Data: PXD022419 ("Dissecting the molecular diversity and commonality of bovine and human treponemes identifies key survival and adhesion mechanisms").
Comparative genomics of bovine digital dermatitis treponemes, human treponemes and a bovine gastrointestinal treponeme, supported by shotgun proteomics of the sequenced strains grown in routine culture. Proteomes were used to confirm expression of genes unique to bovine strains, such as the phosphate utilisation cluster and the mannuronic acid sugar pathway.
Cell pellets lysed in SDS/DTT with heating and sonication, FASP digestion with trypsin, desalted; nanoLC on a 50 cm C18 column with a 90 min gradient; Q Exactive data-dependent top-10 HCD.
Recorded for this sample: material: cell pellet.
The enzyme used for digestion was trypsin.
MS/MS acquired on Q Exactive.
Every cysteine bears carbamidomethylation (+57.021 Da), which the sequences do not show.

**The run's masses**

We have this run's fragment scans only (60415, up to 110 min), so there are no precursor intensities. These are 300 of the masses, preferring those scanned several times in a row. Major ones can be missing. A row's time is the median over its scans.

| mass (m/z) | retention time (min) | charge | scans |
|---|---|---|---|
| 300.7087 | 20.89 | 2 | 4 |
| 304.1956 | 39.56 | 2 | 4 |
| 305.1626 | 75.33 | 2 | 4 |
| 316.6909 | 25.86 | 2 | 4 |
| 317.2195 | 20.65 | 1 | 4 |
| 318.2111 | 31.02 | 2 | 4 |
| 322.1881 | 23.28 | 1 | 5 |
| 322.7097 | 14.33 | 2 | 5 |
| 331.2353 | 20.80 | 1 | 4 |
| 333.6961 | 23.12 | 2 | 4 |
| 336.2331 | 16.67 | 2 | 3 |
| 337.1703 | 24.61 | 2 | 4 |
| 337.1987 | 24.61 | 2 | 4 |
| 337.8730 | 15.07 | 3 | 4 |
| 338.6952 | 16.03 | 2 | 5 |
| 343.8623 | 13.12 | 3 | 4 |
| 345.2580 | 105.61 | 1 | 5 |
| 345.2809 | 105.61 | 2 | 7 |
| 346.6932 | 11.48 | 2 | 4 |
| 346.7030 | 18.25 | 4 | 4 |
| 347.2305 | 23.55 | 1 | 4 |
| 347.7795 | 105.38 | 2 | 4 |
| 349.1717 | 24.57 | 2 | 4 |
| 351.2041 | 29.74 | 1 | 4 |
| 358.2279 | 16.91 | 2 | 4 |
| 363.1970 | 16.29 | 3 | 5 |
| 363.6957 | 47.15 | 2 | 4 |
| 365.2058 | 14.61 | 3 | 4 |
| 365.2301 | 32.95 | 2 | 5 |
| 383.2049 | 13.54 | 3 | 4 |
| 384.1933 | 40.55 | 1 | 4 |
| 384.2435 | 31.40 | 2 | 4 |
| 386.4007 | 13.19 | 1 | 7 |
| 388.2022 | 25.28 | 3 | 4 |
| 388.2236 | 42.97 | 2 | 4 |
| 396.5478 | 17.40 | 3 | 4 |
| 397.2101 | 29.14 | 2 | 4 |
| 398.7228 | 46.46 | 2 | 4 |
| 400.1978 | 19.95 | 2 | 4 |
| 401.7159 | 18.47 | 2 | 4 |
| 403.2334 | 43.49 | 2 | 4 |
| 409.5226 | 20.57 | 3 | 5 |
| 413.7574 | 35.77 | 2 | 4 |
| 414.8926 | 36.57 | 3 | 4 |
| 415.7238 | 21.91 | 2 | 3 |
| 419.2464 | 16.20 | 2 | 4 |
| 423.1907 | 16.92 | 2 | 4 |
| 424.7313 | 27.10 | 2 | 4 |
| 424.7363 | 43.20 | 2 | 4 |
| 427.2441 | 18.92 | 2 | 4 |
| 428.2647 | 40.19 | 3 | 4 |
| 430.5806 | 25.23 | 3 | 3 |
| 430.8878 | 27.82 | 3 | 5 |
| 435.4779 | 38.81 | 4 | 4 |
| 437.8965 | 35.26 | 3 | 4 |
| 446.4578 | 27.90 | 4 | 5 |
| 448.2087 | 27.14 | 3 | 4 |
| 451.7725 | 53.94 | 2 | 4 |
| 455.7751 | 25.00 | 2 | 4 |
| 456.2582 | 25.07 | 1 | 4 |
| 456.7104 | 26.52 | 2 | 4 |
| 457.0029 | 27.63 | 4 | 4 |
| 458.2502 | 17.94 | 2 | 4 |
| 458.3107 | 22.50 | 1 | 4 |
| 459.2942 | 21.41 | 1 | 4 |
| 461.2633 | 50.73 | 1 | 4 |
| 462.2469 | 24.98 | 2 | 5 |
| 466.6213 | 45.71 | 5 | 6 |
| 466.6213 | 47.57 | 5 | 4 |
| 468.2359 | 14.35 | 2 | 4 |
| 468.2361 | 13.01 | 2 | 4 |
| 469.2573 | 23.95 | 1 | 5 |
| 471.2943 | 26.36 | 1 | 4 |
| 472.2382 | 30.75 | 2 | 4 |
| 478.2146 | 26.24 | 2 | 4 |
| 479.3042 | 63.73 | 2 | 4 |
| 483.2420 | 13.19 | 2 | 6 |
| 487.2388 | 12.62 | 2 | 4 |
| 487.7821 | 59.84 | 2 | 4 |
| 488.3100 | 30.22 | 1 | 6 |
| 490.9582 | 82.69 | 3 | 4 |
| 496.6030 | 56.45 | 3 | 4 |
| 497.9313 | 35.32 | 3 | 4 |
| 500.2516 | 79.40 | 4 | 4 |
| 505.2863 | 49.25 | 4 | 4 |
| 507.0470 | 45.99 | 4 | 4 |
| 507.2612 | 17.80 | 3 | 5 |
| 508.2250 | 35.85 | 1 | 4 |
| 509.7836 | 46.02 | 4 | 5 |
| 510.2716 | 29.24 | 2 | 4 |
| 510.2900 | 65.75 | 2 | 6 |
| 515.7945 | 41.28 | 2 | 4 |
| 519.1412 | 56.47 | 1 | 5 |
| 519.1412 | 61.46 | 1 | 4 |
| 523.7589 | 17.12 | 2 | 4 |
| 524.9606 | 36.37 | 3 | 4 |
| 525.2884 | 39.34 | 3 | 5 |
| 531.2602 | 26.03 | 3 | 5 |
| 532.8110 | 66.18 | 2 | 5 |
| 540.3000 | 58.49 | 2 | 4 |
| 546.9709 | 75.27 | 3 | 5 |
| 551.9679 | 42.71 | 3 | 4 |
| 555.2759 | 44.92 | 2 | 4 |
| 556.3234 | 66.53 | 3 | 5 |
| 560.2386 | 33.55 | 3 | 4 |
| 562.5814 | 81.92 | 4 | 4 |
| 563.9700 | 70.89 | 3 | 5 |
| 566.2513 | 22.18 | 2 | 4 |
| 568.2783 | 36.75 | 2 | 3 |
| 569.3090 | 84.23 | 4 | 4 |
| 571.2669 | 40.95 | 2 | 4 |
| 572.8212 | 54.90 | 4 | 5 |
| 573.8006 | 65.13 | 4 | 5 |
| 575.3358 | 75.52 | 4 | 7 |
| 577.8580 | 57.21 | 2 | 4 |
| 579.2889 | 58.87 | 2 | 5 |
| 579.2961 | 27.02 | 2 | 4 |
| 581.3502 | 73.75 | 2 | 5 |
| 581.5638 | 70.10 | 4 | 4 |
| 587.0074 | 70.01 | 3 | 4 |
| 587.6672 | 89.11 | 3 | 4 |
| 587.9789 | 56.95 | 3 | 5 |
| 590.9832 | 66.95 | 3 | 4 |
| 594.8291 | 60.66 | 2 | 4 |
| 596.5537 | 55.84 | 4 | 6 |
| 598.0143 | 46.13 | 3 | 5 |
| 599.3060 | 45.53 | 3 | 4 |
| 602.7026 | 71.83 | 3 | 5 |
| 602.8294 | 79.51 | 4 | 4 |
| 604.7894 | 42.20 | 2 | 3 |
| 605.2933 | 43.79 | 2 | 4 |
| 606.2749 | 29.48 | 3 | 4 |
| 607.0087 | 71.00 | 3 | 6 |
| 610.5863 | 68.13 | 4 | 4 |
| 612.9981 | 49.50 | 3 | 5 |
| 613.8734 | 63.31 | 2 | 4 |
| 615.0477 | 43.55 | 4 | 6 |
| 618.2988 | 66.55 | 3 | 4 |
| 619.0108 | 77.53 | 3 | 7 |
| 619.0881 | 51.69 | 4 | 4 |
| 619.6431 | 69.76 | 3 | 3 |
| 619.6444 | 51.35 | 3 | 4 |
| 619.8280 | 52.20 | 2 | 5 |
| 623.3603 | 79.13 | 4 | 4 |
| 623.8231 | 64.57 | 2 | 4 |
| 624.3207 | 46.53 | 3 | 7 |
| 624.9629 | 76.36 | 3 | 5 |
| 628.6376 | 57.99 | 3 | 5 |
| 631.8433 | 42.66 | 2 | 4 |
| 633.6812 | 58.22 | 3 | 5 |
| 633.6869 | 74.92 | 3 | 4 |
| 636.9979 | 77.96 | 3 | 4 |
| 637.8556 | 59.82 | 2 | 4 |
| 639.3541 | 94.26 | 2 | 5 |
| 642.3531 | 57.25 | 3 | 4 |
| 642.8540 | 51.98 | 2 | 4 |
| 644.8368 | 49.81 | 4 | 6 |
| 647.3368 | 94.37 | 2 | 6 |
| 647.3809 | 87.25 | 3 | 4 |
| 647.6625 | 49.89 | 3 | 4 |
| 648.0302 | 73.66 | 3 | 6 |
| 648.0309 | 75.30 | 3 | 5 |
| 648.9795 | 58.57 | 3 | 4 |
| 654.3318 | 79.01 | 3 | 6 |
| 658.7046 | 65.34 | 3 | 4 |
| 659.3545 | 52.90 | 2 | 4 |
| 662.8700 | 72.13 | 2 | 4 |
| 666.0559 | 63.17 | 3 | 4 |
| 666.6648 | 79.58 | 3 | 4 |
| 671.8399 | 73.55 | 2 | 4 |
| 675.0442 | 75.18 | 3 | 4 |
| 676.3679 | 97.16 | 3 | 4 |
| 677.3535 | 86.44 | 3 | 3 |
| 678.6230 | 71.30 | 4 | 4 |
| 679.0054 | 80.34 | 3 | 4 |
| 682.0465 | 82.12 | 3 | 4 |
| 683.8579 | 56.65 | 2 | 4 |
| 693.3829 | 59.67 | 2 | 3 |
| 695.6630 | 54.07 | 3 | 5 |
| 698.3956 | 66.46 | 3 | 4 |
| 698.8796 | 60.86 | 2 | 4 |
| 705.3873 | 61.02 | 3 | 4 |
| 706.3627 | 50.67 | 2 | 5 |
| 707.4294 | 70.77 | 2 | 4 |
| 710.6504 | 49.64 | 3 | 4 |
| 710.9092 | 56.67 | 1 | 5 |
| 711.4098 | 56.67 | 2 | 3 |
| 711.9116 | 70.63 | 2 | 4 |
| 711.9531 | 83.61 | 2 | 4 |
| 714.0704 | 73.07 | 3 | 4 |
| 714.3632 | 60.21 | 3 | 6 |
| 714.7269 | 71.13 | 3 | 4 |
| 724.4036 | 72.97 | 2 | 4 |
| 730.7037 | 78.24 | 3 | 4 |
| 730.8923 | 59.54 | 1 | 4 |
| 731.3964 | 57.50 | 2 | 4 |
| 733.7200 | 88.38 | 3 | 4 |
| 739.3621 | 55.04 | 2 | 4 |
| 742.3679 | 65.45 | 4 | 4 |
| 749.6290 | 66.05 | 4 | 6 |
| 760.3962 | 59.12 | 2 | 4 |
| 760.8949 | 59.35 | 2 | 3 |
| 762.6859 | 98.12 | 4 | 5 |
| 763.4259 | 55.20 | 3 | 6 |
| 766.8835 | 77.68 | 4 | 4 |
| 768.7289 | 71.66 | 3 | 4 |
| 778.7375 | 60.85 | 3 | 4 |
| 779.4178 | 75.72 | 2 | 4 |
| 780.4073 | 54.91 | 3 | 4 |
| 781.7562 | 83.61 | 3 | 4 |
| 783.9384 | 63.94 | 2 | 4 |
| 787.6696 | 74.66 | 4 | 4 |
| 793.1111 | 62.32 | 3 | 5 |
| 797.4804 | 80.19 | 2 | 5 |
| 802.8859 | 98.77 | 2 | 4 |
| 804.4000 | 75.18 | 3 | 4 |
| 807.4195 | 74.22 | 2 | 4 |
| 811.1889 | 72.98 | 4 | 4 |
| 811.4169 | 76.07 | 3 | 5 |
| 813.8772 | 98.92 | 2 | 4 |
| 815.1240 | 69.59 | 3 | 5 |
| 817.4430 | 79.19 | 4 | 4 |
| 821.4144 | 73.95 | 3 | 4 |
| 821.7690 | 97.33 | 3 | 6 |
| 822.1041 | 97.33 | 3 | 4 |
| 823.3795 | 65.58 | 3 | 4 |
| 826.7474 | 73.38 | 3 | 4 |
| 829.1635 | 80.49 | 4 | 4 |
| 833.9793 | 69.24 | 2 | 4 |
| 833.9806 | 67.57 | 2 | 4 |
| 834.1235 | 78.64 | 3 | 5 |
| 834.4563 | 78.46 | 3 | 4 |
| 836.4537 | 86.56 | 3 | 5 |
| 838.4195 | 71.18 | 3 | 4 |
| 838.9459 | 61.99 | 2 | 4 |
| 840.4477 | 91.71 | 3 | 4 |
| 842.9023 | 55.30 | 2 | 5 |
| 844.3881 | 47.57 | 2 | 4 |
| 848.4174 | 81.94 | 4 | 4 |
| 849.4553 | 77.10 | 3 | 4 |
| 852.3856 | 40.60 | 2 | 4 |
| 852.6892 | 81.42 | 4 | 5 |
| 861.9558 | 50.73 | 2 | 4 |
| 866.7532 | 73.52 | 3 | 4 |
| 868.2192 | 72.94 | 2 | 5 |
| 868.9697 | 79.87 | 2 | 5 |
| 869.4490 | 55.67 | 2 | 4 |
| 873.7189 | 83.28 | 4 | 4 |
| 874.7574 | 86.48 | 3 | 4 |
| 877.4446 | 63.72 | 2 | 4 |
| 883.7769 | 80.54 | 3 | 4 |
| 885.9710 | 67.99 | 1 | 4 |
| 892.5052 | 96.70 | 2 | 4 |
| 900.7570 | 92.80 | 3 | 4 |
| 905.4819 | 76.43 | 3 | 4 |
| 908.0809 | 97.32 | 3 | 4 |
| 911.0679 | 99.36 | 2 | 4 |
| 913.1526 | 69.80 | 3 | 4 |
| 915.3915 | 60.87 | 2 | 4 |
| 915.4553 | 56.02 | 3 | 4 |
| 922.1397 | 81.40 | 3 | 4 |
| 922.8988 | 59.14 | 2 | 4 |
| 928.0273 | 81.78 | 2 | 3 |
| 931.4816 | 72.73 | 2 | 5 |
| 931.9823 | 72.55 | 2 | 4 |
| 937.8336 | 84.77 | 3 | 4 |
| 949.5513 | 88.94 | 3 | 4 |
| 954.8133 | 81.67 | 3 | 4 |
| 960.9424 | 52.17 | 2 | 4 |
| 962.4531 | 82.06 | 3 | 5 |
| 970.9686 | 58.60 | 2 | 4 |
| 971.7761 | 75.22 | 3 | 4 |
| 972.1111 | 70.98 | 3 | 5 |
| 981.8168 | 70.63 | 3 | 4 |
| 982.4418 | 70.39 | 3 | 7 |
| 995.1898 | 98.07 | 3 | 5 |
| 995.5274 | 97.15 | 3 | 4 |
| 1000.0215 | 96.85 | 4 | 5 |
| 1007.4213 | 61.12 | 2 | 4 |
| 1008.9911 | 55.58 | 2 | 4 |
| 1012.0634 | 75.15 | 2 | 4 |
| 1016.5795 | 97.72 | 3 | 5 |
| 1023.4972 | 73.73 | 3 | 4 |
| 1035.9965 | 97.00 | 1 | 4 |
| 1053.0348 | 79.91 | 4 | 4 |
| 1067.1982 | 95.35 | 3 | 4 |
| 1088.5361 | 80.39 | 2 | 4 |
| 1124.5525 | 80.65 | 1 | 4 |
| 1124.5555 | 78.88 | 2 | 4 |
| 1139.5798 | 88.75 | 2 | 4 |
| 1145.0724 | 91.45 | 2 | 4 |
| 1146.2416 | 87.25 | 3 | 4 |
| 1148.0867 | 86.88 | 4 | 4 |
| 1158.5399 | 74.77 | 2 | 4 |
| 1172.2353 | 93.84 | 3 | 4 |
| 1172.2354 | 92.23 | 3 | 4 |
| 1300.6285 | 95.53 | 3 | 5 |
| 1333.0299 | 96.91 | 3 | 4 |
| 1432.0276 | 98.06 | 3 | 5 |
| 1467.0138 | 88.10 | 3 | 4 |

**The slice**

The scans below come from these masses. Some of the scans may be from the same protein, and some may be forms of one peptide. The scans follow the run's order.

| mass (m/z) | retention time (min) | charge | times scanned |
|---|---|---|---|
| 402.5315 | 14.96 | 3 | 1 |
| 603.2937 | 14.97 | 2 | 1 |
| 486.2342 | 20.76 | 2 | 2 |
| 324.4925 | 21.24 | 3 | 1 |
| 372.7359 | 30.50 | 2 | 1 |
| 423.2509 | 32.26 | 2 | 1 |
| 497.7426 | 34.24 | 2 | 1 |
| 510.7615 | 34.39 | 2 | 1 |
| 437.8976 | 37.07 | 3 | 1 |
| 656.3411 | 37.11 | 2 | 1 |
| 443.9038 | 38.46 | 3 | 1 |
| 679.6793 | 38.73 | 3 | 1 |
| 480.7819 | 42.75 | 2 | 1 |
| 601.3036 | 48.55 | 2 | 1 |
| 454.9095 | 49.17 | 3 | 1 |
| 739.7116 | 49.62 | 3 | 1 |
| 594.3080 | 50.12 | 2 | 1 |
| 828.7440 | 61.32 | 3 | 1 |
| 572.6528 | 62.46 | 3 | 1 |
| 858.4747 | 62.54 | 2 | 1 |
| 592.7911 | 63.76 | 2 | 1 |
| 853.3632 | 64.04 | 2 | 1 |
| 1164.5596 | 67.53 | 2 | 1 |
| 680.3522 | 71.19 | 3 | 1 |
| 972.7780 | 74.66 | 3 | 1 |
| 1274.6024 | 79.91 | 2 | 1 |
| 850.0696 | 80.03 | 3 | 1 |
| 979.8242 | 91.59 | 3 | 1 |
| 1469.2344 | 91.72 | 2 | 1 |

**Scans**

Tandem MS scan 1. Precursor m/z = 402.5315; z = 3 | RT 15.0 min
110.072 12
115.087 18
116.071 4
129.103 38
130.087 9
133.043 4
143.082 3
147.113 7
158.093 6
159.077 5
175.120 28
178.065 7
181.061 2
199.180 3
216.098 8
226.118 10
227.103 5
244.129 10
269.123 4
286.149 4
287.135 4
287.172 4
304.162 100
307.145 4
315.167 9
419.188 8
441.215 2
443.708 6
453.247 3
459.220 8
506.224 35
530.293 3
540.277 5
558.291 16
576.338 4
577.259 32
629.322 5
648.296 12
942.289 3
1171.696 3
Fragment annotation: {"int. AA-CO": 115.087, "int. AA": 143.082, "y1-NH3": 158.093, "int. TG": 159.077, "y1": 175.120, "int. TGG": 216.098, "b2-H2O": 226.118, "b2-NH3": 227.103, "b2": 244.129, "y2-H2O": 286.149, "y2-NH3": 287.135, "int. KTG": 287.172, "y2": 304.162, "b7^2": 315.167, "y3": 419.188, "b5-H2O": 441.215, "b5": 459.220, "y4": 506.224, "a6": 530.293, "b6-H2O": 540.277, "b6": 558.291, "y5": 577.259, "b7": 629.322, "y6": 648.296}
Likeliest peptide: DKTGGVAASDER, 0.99

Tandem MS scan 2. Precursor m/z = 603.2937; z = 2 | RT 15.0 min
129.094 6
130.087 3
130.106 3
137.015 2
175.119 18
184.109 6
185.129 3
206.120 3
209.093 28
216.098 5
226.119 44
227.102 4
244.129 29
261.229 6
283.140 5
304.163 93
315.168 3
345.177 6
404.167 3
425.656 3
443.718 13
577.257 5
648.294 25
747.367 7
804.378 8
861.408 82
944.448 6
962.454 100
Same neutral mass as scan 1, in a different charge state and at about the same time. Recurring here: scan 1's b2, b7^2, y1, y2, y5 and y6.
Fragment annotation: {"y1": 175.119, "int. TGG": 216.098, "b2-H2O": 226.119, "b2-NH3": 227.102, "b2": 244.129, "y2": 304.163, "b7^2": 315.168, "b3": 345.177, "y5": 577.257, "y6": 648.294, "y7": 747.367, "y8": 804.378, "y9": 861.408, "y10-H2O": 944.448, "y10": 962.454}
Likeliest peptide: DKTGGVAASDER, 0.99

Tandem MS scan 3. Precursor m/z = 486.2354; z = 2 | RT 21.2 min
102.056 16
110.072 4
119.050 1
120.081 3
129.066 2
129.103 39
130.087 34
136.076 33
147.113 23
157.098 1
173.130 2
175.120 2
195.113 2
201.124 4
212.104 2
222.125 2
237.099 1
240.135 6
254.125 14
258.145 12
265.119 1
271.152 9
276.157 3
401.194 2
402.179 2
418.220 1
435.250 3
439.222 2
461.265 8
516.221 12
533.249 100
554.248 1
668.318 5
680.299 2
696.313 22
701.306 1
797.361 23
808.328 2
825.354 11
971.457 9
Fragment annotation: {"E immonium": 102.056, "F immonium": 120.081, "y1-H2O": 129.103, "y1-NH3": 130.087, "Y immonium": 136.076, "y1": 147.113, "b2-NH3": 254.125, "y2-H2O": 258.145, "b2": 271.152, "y2": 276.157, "b3-NH3": 401.194, "b3": 418.220, "y3": 439.222, "b4-NH3": 516.221, "b4": 533.249, "y4": 554.248, "a5": 668.318, "b5": 696.313, "a6": 797.361, "b6-NH3": 808.328, "b6": 825.354, "precursor": 971.457}
Likeliest peptide: NRFDYEK, 0.99

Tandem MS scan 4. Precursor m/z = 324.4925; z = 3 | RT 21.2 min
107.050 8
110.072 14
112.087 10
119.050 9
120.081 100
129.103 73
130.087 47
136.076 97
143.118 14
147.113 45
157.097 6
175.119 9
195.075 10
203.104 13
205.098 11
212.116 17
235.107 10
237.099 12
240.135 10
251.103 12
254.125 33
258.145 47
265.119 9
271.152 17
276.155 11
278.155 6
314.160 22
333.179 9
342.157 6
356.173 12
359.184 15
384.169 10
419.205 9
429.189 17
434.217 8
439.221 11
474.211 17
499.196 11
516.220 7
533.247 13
The same neutral mass as scan 3, in a different charge state and at about the same time. Recurring here: scan 3's b2, b4, y1, y2 and y3.
Fragment annotation: {"R-NH3 immonium": 112.087, "F immonium": 120.081, "y1-H2O": 129.103, "y1-NH3": 130.087, "Y immonium": 136.076, "y1": 147.113, "b2-NH3": 254.125, "y2-H2O": 258.145, "b2": 271.152, "y2": 276.155, "y5-H2O^2": 342.157, "int. RFD": 419.205, "y3": 439.221, "b4-NH3": 516.220, "b4": 533.247}
Likeliest peptide: NRFDYEK, 0.98

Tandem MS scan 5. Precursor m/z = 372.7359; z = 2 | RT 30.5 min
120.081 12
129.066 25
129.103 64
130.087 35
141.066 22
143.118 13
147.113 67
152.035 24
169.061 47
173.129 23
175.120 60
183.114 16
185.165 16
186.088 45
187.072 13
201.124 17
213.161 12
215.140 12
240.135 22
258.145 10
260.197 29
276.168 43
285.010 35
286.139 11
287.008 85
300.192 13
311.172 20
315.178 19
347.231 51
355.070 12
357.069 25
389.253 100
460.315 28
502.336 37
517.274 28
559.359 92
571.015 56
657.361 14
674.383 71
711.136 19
Fragment annotation: {"y1-H2O": 129.103, "y1-NH3": 130.087, "y1": 147.113, "b2-NH3": 169.061, "b2": 186.088, "y2": 260.197, "int. VIS": 300.192, "y3": 347.231, "y4": 460.315}
Likeliest peptide: GQVISLK, 0.98

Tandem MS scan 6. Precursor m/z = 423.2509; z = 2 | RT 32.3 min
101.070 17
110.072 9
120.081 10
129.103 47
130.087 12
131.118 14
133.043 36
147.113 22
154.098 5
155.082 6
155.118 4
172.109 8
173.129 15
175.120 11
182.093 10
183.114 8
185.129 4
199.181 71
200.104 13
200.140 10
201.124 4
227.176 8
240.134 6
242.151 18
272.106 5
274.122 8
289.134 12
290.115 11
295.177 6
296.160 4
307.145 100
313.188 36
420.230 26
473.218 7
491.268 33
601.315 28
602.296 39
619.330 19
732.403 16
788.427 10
Fragment annotation: {"Q immonium": 101.070, "y1-H2O": 129.103, "y1-NH3": 130.087, "C(cam) immonium": 133.043, "y1": 147.113, "int. QA-CO": 172.109, "int. AL": 185.129, "a2": 199.181, "int. QA": 200.104, "b2": 227.176, "int. LQ": 242.151, "int. LC": 274.122, "y2-H2O": 289.134, "y2-NH3": 290.115, "y2": 307.145, "int. LQA": 313.188, "y3": 420.230, "int. QALC": 473.218, "y4": 491.268, "y5-NH3": 602.296, "y5": 619.330, "y6": 732.403}
Likeliest peptide: ILQALCK, 0.99

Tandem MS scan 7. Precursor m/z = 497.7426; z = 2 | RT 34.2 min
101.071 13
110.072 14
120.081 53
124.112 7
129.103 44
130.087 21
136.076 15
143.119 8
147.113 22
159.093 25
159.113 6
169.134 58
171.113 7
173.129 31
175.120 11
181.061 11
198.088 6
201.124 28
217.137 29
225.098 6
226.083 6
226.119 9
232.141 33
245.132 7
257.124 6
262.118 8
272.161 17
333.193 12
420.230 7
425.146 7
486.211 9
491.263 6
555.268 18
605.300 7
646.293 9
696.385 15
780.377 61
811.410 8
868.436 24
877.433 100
Fragment annotation: {"a1": 101.071, "F immonium": 120.081, "y1-H2O": 129.103, "y1-NH3": 130.087, "y1": 147.113, "W immonium": 159.093, "b2-H2O": 225.098, "b2-NH3": 226.083, "y2": 333.193, "y3": 420.230, "b4-H2O": 486.211, "y4": 491.263, "y5": 605.300}
Likeliest peptide: QNFNASWK, 0.99

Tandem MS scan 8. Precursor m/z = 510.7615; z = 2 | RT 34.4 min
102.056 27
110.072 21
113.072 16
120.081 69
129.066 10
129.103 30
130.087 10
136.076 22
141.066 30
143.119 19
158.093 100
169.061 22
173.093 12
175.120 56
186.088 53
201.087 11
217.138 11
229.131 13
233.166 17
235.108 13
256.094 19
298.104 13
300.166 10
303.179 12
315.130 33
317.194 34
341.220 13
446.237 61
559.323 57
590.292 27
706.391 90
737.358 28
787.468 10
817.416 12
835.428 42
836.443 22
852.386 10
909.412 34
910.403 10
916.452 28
Fragment annotation: {"E immonium": 102.056, "F immonium": 120.081, "a2": 158.093, "b2-NH3": 169.061, "int. AE-CO": 173.093, "y1": 175.120, "b2": 186.088, "int. AE": 201.087, "y2-NH3": 229.131, "b3-NH3": 298.104, "y3-NH3": 300.166, "b3": 315.130, "y3": 317.194, "y4": 446.237, "y5": 559.323, "y6": 706.391, "y7-H2O": 817.416, "y7": 835.428}
Likeliest peptide: NAEFIEAAR, 0.99

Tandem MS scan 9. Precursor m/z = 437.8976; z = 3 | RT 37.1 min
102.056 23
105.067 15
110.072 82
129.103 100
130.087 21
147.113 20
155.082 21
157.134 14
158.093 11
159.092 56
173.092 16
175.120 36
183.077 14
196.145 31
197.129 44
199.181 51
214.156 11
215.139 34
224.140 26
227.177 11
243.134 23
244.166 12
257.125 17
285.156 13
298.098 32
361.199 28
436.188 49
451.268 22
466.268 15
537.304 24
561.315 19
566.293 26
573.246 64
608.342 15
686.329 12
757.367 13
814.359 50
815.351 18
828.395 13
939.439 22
Fragment annotation: {"E immonium": 102.056, "H immonium": 110.072, "y1-H2O": 129.103, "y1-NH3": 130.087, "y1": 147.113, "a2": 214.156, "b2-H2O": 224.140, "y3": 436.188, "b4-H2O": 466.268, "b5-H2O": 537.304, "y4": 573.246, "b6-H2O": 608.342, "y5": 686.329, "y6": 757.367, "y8-H2O": 939.439}
Likeliest peptide: QLLEAALHCEK, 0.99

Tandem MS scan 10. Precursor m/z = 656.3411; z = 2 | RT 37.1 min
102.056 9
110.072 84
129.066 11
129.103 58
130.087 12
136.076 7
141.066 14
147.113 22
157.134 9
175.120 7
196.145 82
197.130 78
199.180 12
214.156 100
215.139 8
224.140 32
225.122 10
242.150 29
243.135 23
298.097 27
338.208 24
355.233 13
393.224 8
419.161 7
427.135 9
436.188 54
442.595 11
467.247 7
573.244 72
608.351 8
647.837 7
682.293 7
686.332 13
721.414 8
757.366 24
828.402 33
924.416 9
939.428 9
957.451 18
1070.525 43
The same neutral mass as scan 9, at another charge and at about the same time. Shared peaks include that scan's y1, y3, y4, y5 and y6.
Fragment annotation: {"E immonium": 102.056, "H immonium": 110.072, "y1-H2O": 129.103, "y1-NH3": 130.087, "y1": 147.113, "a2": 214.156, "int. LE-CO": 215.139, "b2-H2O": 224.140, "b2-NH3": 225.122, "b2": 242.150, "int. LE": 243.135, "int. HC": 298.097, "b3-NH3": 338.208, "b3": 355.233, "int. AALH": 393.224, "y3-NH3": 419.161, "y3": 436.188, "b4-NH3": 467.247, "y4": 573.244, "b6-H2O": 608.351, "precursor-NH3^2": 647.837, "y5": 686.332, "b7-H2O": 721.414, "y6": 757.366, "y7": 828.402, "y8-H2O": 939.428, "y8": 957.451, "y9": 1070.525}
Likeliest peptide: QLLEAALHCEK, 0.99

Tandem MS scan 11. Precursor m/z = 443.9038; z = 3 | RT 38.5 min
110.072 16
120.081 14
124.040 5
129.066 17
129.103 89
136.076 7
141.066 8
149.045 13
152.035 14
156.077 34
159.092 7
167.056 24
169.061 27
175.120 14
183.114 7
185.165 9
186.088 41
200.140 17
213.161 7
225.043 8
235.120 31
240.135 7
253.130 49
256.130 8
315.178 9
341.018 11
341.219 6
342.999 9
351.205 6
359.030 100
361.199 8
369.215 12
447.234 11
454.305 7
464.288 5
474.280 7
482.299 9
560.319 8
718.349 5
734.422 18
Fragment annotation: {"W immonium": 159.092, "y1": 175.120, "b2-NH3": 240.135, "y2": 361.199, "y3": 474.280, "y5": 718.349}
Likeliest peptide: KQNIQDELWR, 0.90

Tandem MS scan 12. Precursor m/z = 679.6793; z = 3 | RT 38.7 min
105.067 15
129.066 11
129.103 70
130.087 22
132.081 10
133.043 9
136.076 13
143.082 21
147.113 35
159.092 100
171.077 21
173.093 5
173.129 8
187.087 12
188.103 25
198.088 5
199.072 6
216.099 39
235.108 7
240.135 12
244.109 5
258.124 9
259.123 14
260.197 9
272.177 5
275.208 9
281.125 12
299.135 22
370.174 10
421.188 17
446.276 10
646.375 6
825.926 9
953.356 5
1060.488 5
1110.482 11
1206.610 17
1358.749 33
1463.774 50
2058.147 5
Fragment annotation: {"y1-H2O": 129.103, "y1-NH3": 130.087, "y1": 147.113, "W immonium": 159.092, "int. TA": 173.093, "a2": 188.103, "b2-H2O": 198.088, "b2-NH3": 199.072, "b2": 216.099, "int. WG": 244.109, "int. AW": 258.124, "y2": 275.208, "b3-H2O": 299.135, "b4-H2O": 370.174, "y5": 646.375, "y10": 1206.610, "y13": 1463.774}
Likeliest peptide: NTTAWGSLSDTEKEELKK, 0.90

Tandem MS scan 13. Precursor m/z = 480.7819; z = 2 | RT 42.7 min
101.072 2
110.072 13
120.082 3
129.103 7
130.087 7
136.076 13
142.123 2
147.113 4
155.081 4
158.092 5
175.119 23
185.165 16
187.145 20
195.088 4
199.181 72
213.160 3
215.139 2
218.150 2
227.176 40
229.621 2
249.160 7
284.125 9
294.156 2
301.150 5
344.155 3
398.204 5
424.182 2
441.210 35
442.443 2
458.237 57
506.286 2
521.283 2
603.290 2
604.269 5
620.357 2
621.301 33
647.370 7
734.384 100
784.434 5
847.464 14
Fragment annotation: {"Y immonium": 136.076, "int. PG": 155.081, "y1-NH3": 158.092, "y1": 175.119, "a2": 199.181, "b2": 227.176, "y4^2": 229.621, "int. PGE": 284.125, "y3-NH3": 344.155, "y4-NH3": 441.210, "y4": 458.237, "y5-H2O": 603.290, "y5-NH3": 604.269, "y5": 621.301, "y6": 734.384, "y7": 847.464}
Likeliest peptide: IILYPGER, 0.99

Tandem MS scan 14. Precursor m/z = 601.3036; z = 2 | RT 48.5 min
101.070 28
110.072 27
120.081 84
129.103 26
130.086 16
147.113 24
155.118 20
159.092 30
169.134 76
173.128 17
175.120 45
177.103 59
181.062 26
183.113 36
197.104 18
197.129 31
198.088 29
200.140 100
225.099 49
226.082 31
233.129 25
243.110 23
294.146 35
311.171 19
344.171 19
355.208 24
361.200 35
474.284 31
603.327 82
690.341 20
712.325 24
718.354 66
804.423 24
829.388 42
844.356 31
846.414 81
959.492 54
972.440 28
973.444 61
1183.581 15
Against scan 11, the neutral mass is about 128.10 Da lighter. The peaks in common include that scan's y1, y2, y3 and y5.
Fragment annotation: {"a1": 101.070, "W immonium": 159.092, "y1": 175.120, "b2-H2O": 225.099, "b2-NH3": 226.082, "b2": 243.110, "y2-NH3": 344.171, "y2": 361.200, "y3": 474.284, "y4": 603.327, "y5": 718.354, "y6-NH3": 829.388, "y6": 846.414, "y7": 959.492}
Likeliest peptide: QNIQDELWR, 0.99

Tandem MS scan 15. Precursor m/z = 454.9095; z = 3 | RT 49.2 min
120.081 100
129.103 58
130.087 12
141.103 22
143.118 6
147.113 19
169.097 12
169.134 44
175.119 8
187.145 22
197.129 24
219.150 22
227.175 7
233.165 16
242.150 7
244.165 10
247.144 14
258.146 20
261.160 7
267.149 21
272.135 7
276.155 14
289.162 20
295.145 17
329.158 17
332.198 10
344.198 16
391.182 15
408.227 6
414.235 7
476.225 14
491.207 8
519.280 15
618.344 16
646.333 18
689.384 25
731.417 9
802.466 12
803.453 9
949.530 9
Fragment annotation: {"F immonium": 120.081, "y1": 175.119, "y2-NH3": 272.135, "y2": 289.162, "b3": 329.158, "b4": 476.225, "b6": 646.333}
Likeliest peptide: RGDFIGLISDNR, 0.90
Probable second peptide in the scan: APVFFIAVKDEK, charge 3, m/z 455.26; its peaks: y1 147.113, b2 169.097, y2 276.155, y3 391.182, y4 519.280, y5 618.344, y6 689.384, y7 802.466

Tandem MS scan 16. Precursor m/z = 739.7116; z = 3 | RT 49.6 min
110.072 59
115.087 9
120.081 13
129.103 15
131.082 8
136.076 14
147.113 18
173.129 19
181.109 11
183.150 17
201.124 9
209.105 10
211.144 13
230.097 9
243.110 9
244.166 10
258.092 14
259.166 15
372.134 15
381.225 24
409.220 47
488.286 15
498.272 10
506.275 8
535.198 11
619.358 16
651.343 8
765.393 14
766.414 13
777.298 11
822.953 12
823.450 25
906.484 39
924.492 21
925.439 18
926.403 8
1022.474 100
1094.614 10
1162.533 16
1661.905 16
Fragment annotation: {"H immonium": 110.072, "F immonium": 120.081, "y1-H2O": 129.103, "Y immonium": 136.076, "y1": 147.113, "a2": 173.129, "int. AH-CO": 181.109, "int. PI-CO": 183.150, "b2": 201.124, "int. AH": 209.105, "int. PI": 211.144, "int. PC-CO": 230.097, "int. NQ": 243.110, "a3": 244.166, "int. PC": 258.092, "int. PCN": 372.134, "a4": 381.225, "b4": 409.220, "y4": 488.286, "b5": 506.275, "int. PCNY": 535.198, "b6": 619.358, "y5": 651.343, "y6": 765.393, "int. PCNYNQ": 777.298, "b8": 823.450, "b9-H2O": 906.484, "b9": 924.492, "y8": 1022.474, "b11": 1094.614, "y10-H2O": 1162.533}
Likeliest peptide: SIAHPIFGTIGTPCNYNQVK, 0.99

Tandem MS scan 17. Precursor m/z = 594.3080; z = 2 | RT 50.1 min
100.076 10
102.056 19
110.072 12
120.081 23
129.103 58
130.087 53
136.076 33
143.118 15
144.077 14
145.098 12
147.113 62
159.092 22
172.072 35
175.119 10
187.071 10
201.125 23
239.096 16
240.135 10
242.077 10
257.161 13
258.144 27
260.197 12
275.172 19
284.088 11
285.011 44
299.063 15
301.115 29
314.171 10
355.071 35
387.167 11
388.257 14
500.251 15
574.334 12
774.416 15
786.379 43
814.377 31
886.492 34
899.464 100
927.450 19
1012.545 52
Fragment annotation: {"E immonium": 102.056, "y1-H2O": 129.103, "y1-NH3": 130.087, "a2": 144.077, "y1": 147.113, "W immonium": 159.092, "b2": 172.072, "y2-H2O": 257.161, "y2-NH3": 258.144, "y2": 275.172, "b3-NH3": 284.088, "b3": 301.115, "int. ELA": 314.171, "int. AEW": 387.167, "y3": 388.257, "int. LAEW": 500.251, "y4": 574.334, "y6": 774.416}
Likeliest peptide: NGELAEWIQK, 0.99

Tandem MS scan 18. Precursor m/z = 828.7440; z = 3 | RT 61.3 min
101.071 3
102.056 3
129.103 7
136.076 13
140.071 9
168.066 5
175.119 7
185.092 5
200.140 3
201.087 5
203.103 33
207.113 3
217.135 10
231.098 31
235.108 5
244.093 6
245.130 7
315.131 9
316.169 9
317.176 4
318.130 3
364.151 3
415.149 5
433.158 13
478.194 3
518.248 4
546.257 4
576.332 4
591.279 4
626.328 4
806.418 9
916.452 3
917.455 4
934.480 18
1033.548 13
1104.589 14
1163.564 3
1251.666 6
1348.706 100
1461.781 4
Fragment annotation: {"Q immonium": 101.071, "E immonium": 102.056, "Y immonium": 136.076, "y1": 175.119, "int. AE": 201.087, "a2": 203.103, "int. YA-CO": 207.113, "int. PF-CO": 217.135, "b2": 231.098, "int. YA": 235.108, "int. EN": 244.093, "int. PF": 245.130, "int. AEN": 315.131, "int. PFA": 316.169, "b3": 318.130, "int. YAE": 364.151, "b4-H2O": 415.149, "b4": 433.158, "int. YAEN": 478.194, "y4": 576.332, "y10^2": 626.328, "y6": 806.418, "y7-NH3": 917.455, "y7": 934.480, "y8": 1033.548, "y9": 1104.589, "y10": 1251.666, "y11": 1348.706, "y12": 1461.781}
Likeliest peptide: TESDIYAENLPFAVQTELCKR, 0.99

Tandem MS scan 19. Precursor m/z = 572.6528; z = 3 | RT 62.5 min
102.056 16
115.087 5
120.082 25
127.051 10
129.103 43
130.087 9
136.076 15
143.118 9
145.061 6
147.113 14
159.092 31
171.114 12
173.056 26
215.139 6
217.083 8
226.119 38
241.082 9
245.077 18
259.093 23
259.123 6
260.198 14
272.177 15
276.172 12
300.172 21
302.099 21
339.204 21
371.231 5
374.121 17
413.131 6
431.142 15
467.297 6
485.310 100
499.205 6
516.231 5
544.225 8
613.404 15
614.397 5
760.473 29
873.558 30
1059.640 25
Fragment annotation: {"E immonium": 102.056, "F immonium": 120.082, "y1-H2O": 129.103, "y1-NH3": 130.087, "a2": 143.118, "int. GD-CO": 145.061, "y1": 147.113, "W immonium": 159.092, "b2": 171.114, "int. GD": 173.056, "int. DE-CO": 217.083, "int. PQ": 226.119, "int. EE-H2O": 241.082, "int. DE": 245.077, "int. EE": 259.093, "y2": 260.198, "int. LW-CO": 272.177, "int. FK": 276.172, "int. LW": 300.172, "int. GDE": 302.099, "int. PQI": 339.204, "y3-NH3": 371.231, "int. DEE": 374.121, "int. GDEE": 431.142, "y4-H2O": 467.297, "y4": 485.310, "a5": 516.231, "b5": 544.225, "y5": 613.404, "y6": 760.473, "y7": 873.558, "y8": 1059.640}
Likeliest peptide: IGDEELWLFKPQIK, 0.99

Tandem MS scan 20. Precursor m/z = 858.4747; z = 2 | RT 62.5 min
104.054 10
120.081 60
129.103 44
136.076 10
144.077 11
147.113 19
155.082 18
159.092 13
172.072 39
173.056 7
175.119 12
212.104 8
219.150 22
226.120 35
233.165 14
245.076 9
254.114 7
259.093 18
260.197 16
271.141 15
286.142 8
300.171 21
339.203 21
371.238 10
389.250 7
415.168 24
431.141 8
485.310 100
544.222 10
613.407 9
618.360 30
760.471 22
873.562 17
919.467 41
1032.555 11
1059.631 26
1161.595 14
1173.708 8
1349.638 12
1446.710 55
The same neutral mass as scan 19, in a different charge state and at about the same time. The peaks in common include that scan's b5, y1, y2, y4, y5, y6, y7 and y8.
Fragment annotation: {"F immonium": 120.081, "y1-H2O": 129.103, "y1": 147.113, "W immonium": 159.092, "y2": 260.197, "b3": 286.142, "int. PQI": 339.203, "int. GDEE": 431.141, "y4": 485.310, "b5": 544.222, "y5": 613.407, "y6": 760.471, "y7": 873.562, "y8": 1059.631}
Likeliest peptide: IGDEELWLFKPQIK, 0.99
Probable second peptide in the scan: NGVPGMEIWDTQTLR, charge 2, m/z 858.93; its peaks: b2 172.072, y1 175.119, b3 271.141, y3 389.250, y5 618.360, y7 919.467, y9 1161.595, y12 1446.710

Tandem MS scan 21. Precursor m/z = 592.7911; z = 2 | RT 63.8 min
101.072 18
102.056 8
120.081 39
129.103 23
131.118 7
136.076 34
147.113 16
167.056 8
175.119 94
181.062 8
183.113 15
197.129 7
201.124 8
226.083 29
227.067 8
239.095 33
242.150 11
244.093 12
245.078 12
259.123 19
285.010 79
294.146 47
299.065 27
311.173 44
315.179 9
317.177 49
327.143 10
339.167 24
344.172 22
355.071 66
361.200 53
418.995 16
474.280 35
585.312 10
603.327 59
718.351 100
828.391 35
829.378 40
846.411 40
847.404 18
Compared with scan 14, this peptide measures about 17.02 Da lighter. Shared peaks include scan 14's y1, y2, y3, y4, y5 and y6. Moved by the same mass: that scan's b2 to 226.083.
Fragment annotation: {"Q immonium": 101.072, "E immonium": 102.056, "y1": 175.119, "b2": 226.083, "int. DE-H2O": 227.067, "int. IQ": 242.150, "int. QD": 244.093, "int. DE": 245.078, "a3": 311.173, "b3": 339.167, "y2-NH3": 344.172, "y2": 361.200, "y3": 474.280, "y4-H2O": 585.312, "y4": 603.327, "y5": 718.351, "y6": 846.411}
Likeliest peptide: (pyro)-QNIQDELWR, 0.99

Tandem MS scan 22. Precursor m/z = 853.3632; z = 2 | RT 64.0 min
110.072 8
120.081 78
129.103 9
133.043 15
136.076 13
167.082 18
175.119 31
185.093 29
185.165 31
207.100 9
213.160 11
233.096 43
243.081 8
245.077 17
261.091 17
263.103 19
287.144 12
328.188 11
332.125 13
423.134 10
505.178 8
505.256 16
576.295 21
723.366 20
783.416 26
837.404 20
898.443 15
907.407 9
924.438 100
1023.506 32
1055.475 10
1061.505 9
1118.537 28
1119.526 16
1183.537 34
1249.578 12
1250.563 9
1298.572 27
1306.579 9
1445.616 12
Fragment annotation: {"F immonium": 120.081, "C(cam) immonium": 133.043, "y1": 175.119, "a2": 233.096, "b2-H2O": 243.081, "b2": 261.091, "int. FD": 263.103, "int. FDC": 423.134, "b4-H2O": 505.178, "y4": 505.256, "y5": 576.295, "y6": 723.366, "y7": 837.404, "y8-NH3": 907.407, "y8": 924.438, "y9": 1023.506, "y10": 1183.537, "y11": 1298.572}
Likeliest peptide: EMFDCVSNFACGLR, 0.99
Probable second peptide in the scan: VLDEMGYDYIQFGR, charge 2, m/z 853.40; its peaks: b2 213.160, b3 328.188, y6 783.416, y7 898.443, y8 1061.505, y10 1249.578

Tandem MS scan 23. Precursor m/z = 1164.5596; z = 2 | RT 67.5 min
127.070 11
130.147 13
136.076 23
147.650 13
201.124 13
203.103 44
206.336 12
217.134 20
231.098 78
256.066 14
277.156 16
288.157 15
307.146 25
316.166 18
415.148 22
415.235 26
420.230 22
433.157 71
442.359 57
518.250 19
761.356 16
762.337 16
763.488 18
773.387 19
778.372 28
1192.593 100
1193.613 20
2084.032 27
Relative to scan 18, the neutral mass is about 156.11 Da lighter. The peaks in common include that scan's b2 and b4. Moved by the same mass: that scan's y4 to 420.230 (y3 here), y7 to 778.372 (y6 here), y11 to 1192.593 (y10 here).
Fragment annotation: {"Y immonium": 136.076, "a2": 203.103, "b2": 231.098, "int. IY": 277.156, "y2": 307.146, "int. PFA": 316.166, "b4-H2O": 415.148, "int. PFAV": 415.235, "y3": 420.230, "b4": 433.157, "y6-NH3": 761.356, "b7-H2O": 762.337, "y6": 778.372, "y10": 1192.593}
Likeliest peptide: TESDIYAENLPFAVQTELCK, 0.90

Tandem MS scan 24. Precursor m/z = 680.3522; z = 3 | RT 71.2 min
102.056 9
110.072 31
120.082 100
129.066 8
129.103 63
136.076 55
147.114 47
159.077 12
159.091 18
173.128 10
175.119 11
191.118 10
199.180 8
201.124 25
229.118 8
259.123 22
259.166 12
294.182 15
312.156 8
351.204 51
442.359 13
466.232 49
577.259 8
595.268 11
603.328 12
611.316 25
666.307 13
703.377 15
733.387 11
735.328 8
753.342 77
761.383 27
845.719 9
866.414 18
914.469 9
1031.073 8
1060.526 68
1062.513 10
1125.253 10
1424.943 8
Fragment annotation: {"E immonium": 102.056, "F immonium": 120.082, "y1-H2O": 129.103, "y1": 147.114, "int. SA": 159.077, "int. IS-CO": 173.128, "int. IS": 201.124, "int. DL": 229.118, "y2": 294.182, "y3": 351.204, "y4": 466.232, "y5-H2O": 577.259, "y5": 595.268, "y6": 666.307, "a6": 733.387, "y7-H2O": 735.328, "y7": 753.342, "b6": 761.383, "y8": 866.414, "b9": 1060.526}
Likeliest peptide: KLFENEIADLISAEN(deam)GFK, 0.99

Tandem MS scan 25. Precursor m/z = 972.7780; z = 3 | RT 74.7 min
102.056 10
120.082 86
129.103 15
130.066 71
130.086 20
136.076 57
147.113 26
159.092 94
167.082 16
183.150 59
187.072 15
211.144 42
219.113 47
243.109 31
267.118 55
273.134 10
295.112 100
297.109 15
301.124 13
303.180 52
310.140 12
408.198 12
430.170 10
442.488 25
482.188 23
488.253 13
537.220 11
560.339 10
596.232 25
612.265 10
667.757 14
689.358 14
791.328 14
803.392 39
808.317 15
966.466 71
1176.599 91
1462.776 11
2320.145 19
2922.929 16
Fragment annotation: {"E immonium": 102.056, "F immonium": 120.082, "y1-H2O": 129.103, "y1-NH3": 130.086, "Y immonium": 136.076, "y1": 147.113, "W immonium": 159.092, "int. PI-CO": 183.150, "int. PI": 211.144, "b3": 243.109, "int. PPD": 310.140, "int. NWE": 430.170, "int. PPDGD": 482.188, "int. PPDGDN": 596.232, "y5": 689.358, "y6": 803.392, "y7": 966.466, "y9": 1176.599}
Likeliest peptide: AGNPPDGDNPDGQNWGFPIYNWENLK selected as M+1, 0.60; anything else, 0.40

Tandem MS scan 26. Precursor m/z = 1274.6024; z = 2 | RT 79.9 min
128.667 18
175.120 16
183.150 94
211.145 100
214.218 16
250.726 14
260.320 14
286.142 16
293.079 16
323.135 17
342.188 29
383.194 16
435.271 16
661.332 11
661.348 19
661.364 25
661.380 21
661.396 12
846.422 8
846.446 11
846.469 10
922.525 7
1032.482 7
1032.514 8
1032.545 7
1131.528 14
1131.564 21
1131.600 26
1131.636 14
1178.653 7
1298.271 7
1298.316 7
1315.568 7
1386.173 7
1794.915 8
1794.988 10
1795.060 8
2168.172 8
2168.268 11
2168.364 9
Fragment annotation: {"y1": 175.120, "b3": 286.142, "b4": 383.194, "y3": 435.271, "y5": 661.364, "y7": 846.446, "y8": 1032.514, "y9": 1131.600}
Likeliest peptide: GDIPIMMNEDSVDVWANPELFR, 0.90

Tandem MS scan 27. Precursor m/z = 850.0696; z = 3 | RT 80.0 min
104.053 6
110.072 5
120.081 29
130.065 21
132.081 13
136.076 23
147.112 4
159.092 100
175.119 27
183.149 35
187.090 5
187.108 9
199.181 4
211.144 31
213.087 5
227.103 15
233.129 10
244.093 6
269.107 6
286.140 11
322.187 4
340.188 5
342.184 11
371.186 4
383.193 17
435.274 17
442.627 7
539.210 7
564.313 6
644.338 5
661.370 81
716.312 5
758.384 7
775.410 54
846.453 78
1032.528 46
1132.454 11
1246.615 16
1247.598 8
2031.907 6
Same neutral mass as scan 26, in a different charge state and at about the same time. The peaks in common include scan 26's b3, b4, y1, y3, y5, y7 and y8.
Fragment annotation: {"M immonium": 104.053, "F immonium": 120.081, "W immonium": 159.092, "y1": 175.119, "int. IP-CO": 183.149, "int. SV": 187.108, "int. IP": 211.144, "int. PE": 227.103, "int. NE": 244.093, "b3": 286.140, "y2": 322.187, "int. PEL": 340.188, "int. PIM": 342.184, "b4": 383.193, "y3": 435.274, "y4": 564.313, "y5-NH3": 644.338, "y5": 661.370, "int. PIMMNE": 716.312, "y6-NH3": 758.384, "y6": 775.410, "y7": 846.453, "y8": 1032.528, "y10": 1246.615}
Likeliest peptide: GDIPIMMNEDSVDVWANPELFR, 0.99

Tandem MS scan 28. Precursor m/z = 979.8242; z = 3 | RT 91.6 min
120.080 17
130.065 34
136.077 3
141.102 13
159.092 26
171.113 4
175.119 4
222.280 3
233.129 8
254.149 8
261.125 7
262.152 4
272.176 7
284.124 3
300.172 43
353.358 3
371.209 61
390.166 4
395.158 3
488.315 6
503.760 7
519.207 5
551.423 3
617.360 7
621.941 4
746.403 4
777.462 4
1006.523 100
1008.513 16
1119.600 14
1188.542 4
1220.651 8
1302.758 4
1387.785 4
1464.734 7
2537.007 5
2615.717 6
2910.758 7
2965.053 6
Fragment annotation: {"F immonium": 120.080, "Y immonium": 136.077, "W immonium": 159.092, "int. LG": 171.113, "y1": 175.119, "int. PY-CO": 233.129, "int. PY": 261.125, "y2": 262.152, "a2": 272.176, "int. PEG": 284.124, "b2": 300.172, "b3": 371.209, "int. PYE": 390.166, "y4": 488.315, "y8^2": 503.760, "int. PYEE": 519.207, "y5": 617.360, "y6": 746.403, "y8": 1006.523, "y9": 1119.600, "y10": 1220.651}
Likeliest peptide: IWAIPEGECTGFLGWTIPYEEILSR, 0.90

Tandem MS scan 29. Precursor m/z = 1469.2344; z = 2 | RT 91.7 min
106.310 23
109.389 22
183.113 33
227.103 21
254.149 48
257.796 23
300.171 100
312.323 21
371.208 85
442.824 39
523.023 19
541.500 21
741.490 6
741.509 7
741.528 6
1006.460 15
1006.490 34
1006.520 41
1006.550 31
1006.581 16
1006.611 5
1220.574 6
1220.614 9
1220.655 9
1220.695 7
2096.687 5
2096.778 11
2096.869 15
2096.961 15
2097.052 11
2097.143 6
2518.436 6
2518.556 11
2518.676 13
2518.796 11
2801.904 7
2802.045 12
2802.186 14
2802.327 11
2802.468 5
Same neutral mass as scan 28, in a different charge state and at about the same time. The peaks in common include that scan's b2, b3, y8 and y10.
Fragment annotation: {"b2": 300.171, "b3": 371.208, "y8": 1006.520, "y10": 1220.655}
Likeliest peptide: IWAIPEGECTGFLGWTIPYEEILSR, 0.60; anything else, 0.40

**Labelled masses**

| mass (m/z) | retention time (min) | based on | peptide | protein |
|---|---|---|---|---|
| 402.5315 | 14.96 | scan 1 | DKTGGVAASDER | 4-alpha-glucanotransferase (A0A0B7GU09) |
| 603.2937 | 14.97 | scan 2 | DKTGGVAASDER | 4-alpha-glucanotransferase (A0A0B7GU09) |
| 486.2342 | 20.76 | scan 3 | NRFDYEK | 4-alpha-glucanotransferase (A0A0B7GU09) |
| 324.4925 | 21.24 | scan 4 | NRFDYEK | 4-alpha-glucanotransferase (A0A0B7GU09) |
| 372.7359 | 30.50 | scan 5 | GQVISLK | Oligopeptide transport system permease protein OppC (A0A0B7GPW9) |
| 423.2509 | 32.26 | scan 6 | ILQALCK | 4-alpha-glucanotransferase (A0A0B7GU09) |
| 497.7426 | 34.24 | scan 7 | QNFNASWK | 4-alpha-glucanotransferase (A0A0B7GU09) |
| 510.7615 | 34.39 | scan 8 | NAEFIEAAR | Oligopeptide transport system permease protein OppC (A0A0B7GPW9) |
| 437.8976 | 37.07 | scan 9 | QLLEAALHCEK | 4-alpha-glucanotransferase (A0A0B7GU09) |
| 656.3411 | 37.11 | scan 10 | QLLEAALHCEK | 4-alpha-glucanotransferase (A0A0B7GU09) |
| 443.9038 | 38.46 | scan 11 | KQNIQDELWR | 4-alpha-glucanotransferase (A0A0B7GU09) |
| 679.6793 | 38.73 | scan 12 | NTTAWGSLSDTEKEELKK | 4-alpha-glucanotransferase (A0A0B7GU09) |
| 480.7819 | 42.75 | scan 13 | IILYPGER | Long-chain fatty acid--CoA ligase (A0AAE6IV50) |
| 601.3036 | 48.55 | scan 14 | QNIQDELWR | 4-alpha-glucanotransferase (A0A0B7GU09) |
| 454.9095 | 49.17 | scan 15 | RGDFIGLISDNR | Long-chain fatty acid--CoA ligase (A0AAE6IV50) |
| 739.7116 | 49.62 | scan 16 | SIAHPIFGTIGTPCNYNQVK | Long-chain fatty acid--CoA ligase (A0AAE6IV50) |
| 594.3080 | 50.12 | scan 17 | NGELAEWIQK | 4-alpha-glucanotransferase (A0A0B7GU09) |
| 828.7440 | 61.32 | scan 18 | TESDIYAENLPFAVQTELCKR | 4-alpha-glucanotransferase (A0A0B7GU09) |
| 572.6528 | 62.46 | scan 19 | IGDEELWLFKPQIK | 4-alpha-glucanotransferase (A0A0B7GU09) |
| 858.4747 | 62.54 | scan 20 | IGDEELWLFKPQIK | 4-alpha-glucanotransferase (A0A0B7GU09) |
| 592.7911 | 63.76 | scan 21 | (pyro)-QNIQDELWR | 4-alpha-glucanotransferase (A0A0B7GU09) |
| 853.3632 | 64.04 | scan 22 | EMFDCVSNFACGLR | Long-chain fatty acid--CoA ligase (A0AAE6IV50) |
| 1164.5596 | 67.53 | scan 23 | TESDIYAENLPFAVQTELCK | 4-alpha-glucanotransferase (A0A0B7GU09) |
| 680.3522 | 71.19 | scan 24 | KLFENEIADLISAEN(deam)GFK | Long-chain fatty acid--CoA ligase (A0AAE6IV50) |
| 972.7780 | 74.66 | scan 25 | AGNPPDGDNPDGQNWGFPIYNWENLK selected as M+1 (uncertain) | 4-alpha-glucanotransferase (A0A0B7GU09), if the peptide is right |
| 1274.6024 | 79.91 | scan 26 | GDIPIMMNEDSVDVWANPELFR | 4-alpha-glucanotransferase (A0A0B7GU09) |
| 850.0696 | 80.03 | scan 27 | GDIPIMMNEDSVDVWANPELFR | 4-alpha-glucanotransferase (A0A0B7GU09) |
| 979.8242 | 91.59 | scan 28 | IWAIPEGECTGFLGWTIPYEEILSR | 4-alpha-glucanotransferase (A0A0B7GU09) |
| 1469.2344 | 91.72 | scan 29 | IWAIPEGECTGFLGWTIPYEEILSR (uncertain) | 4-alpha-glucanotransferase (A0A0B7GU09), if the peptide is right |

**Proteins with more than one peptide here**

- Scans 1, 2, 3, 4, 6, 7, 9, 10, 11, 12, 14, 17, 18, 19, 20, 21, 23, 26, 27 and 28: 14 peptides of 4-alpha-glucanotransferase (FUT82_07830, A0A0B7GU09, Treponema phagedenis). These scans cover residues 103-109, 135-144, 160-167, 206-216, 223-244, 306-330, 377-411, 438-455, 460-469, 606-612 and 631-642 of its 682 residues. Scans 25 and 29 may belong here too.
- Scans 5 and 8: 2 peptides of Oligopeptide transport system permease protein OppC (FUT82_11295, A0A0B7GPW9, Treponema phagedenis). These scans cover residues 240-255 of its 360 residues.
- Scans 13, 15, 16, 22 and 24: 5 peptides of Long-chain fatty acid--CoA ligase (FUT82_13610, A0AAE6IV50, Treponema phagedenis). These scans cover residues 38-51, 57-68, 229-236, 421-440 and 581-598 of its 643 residues.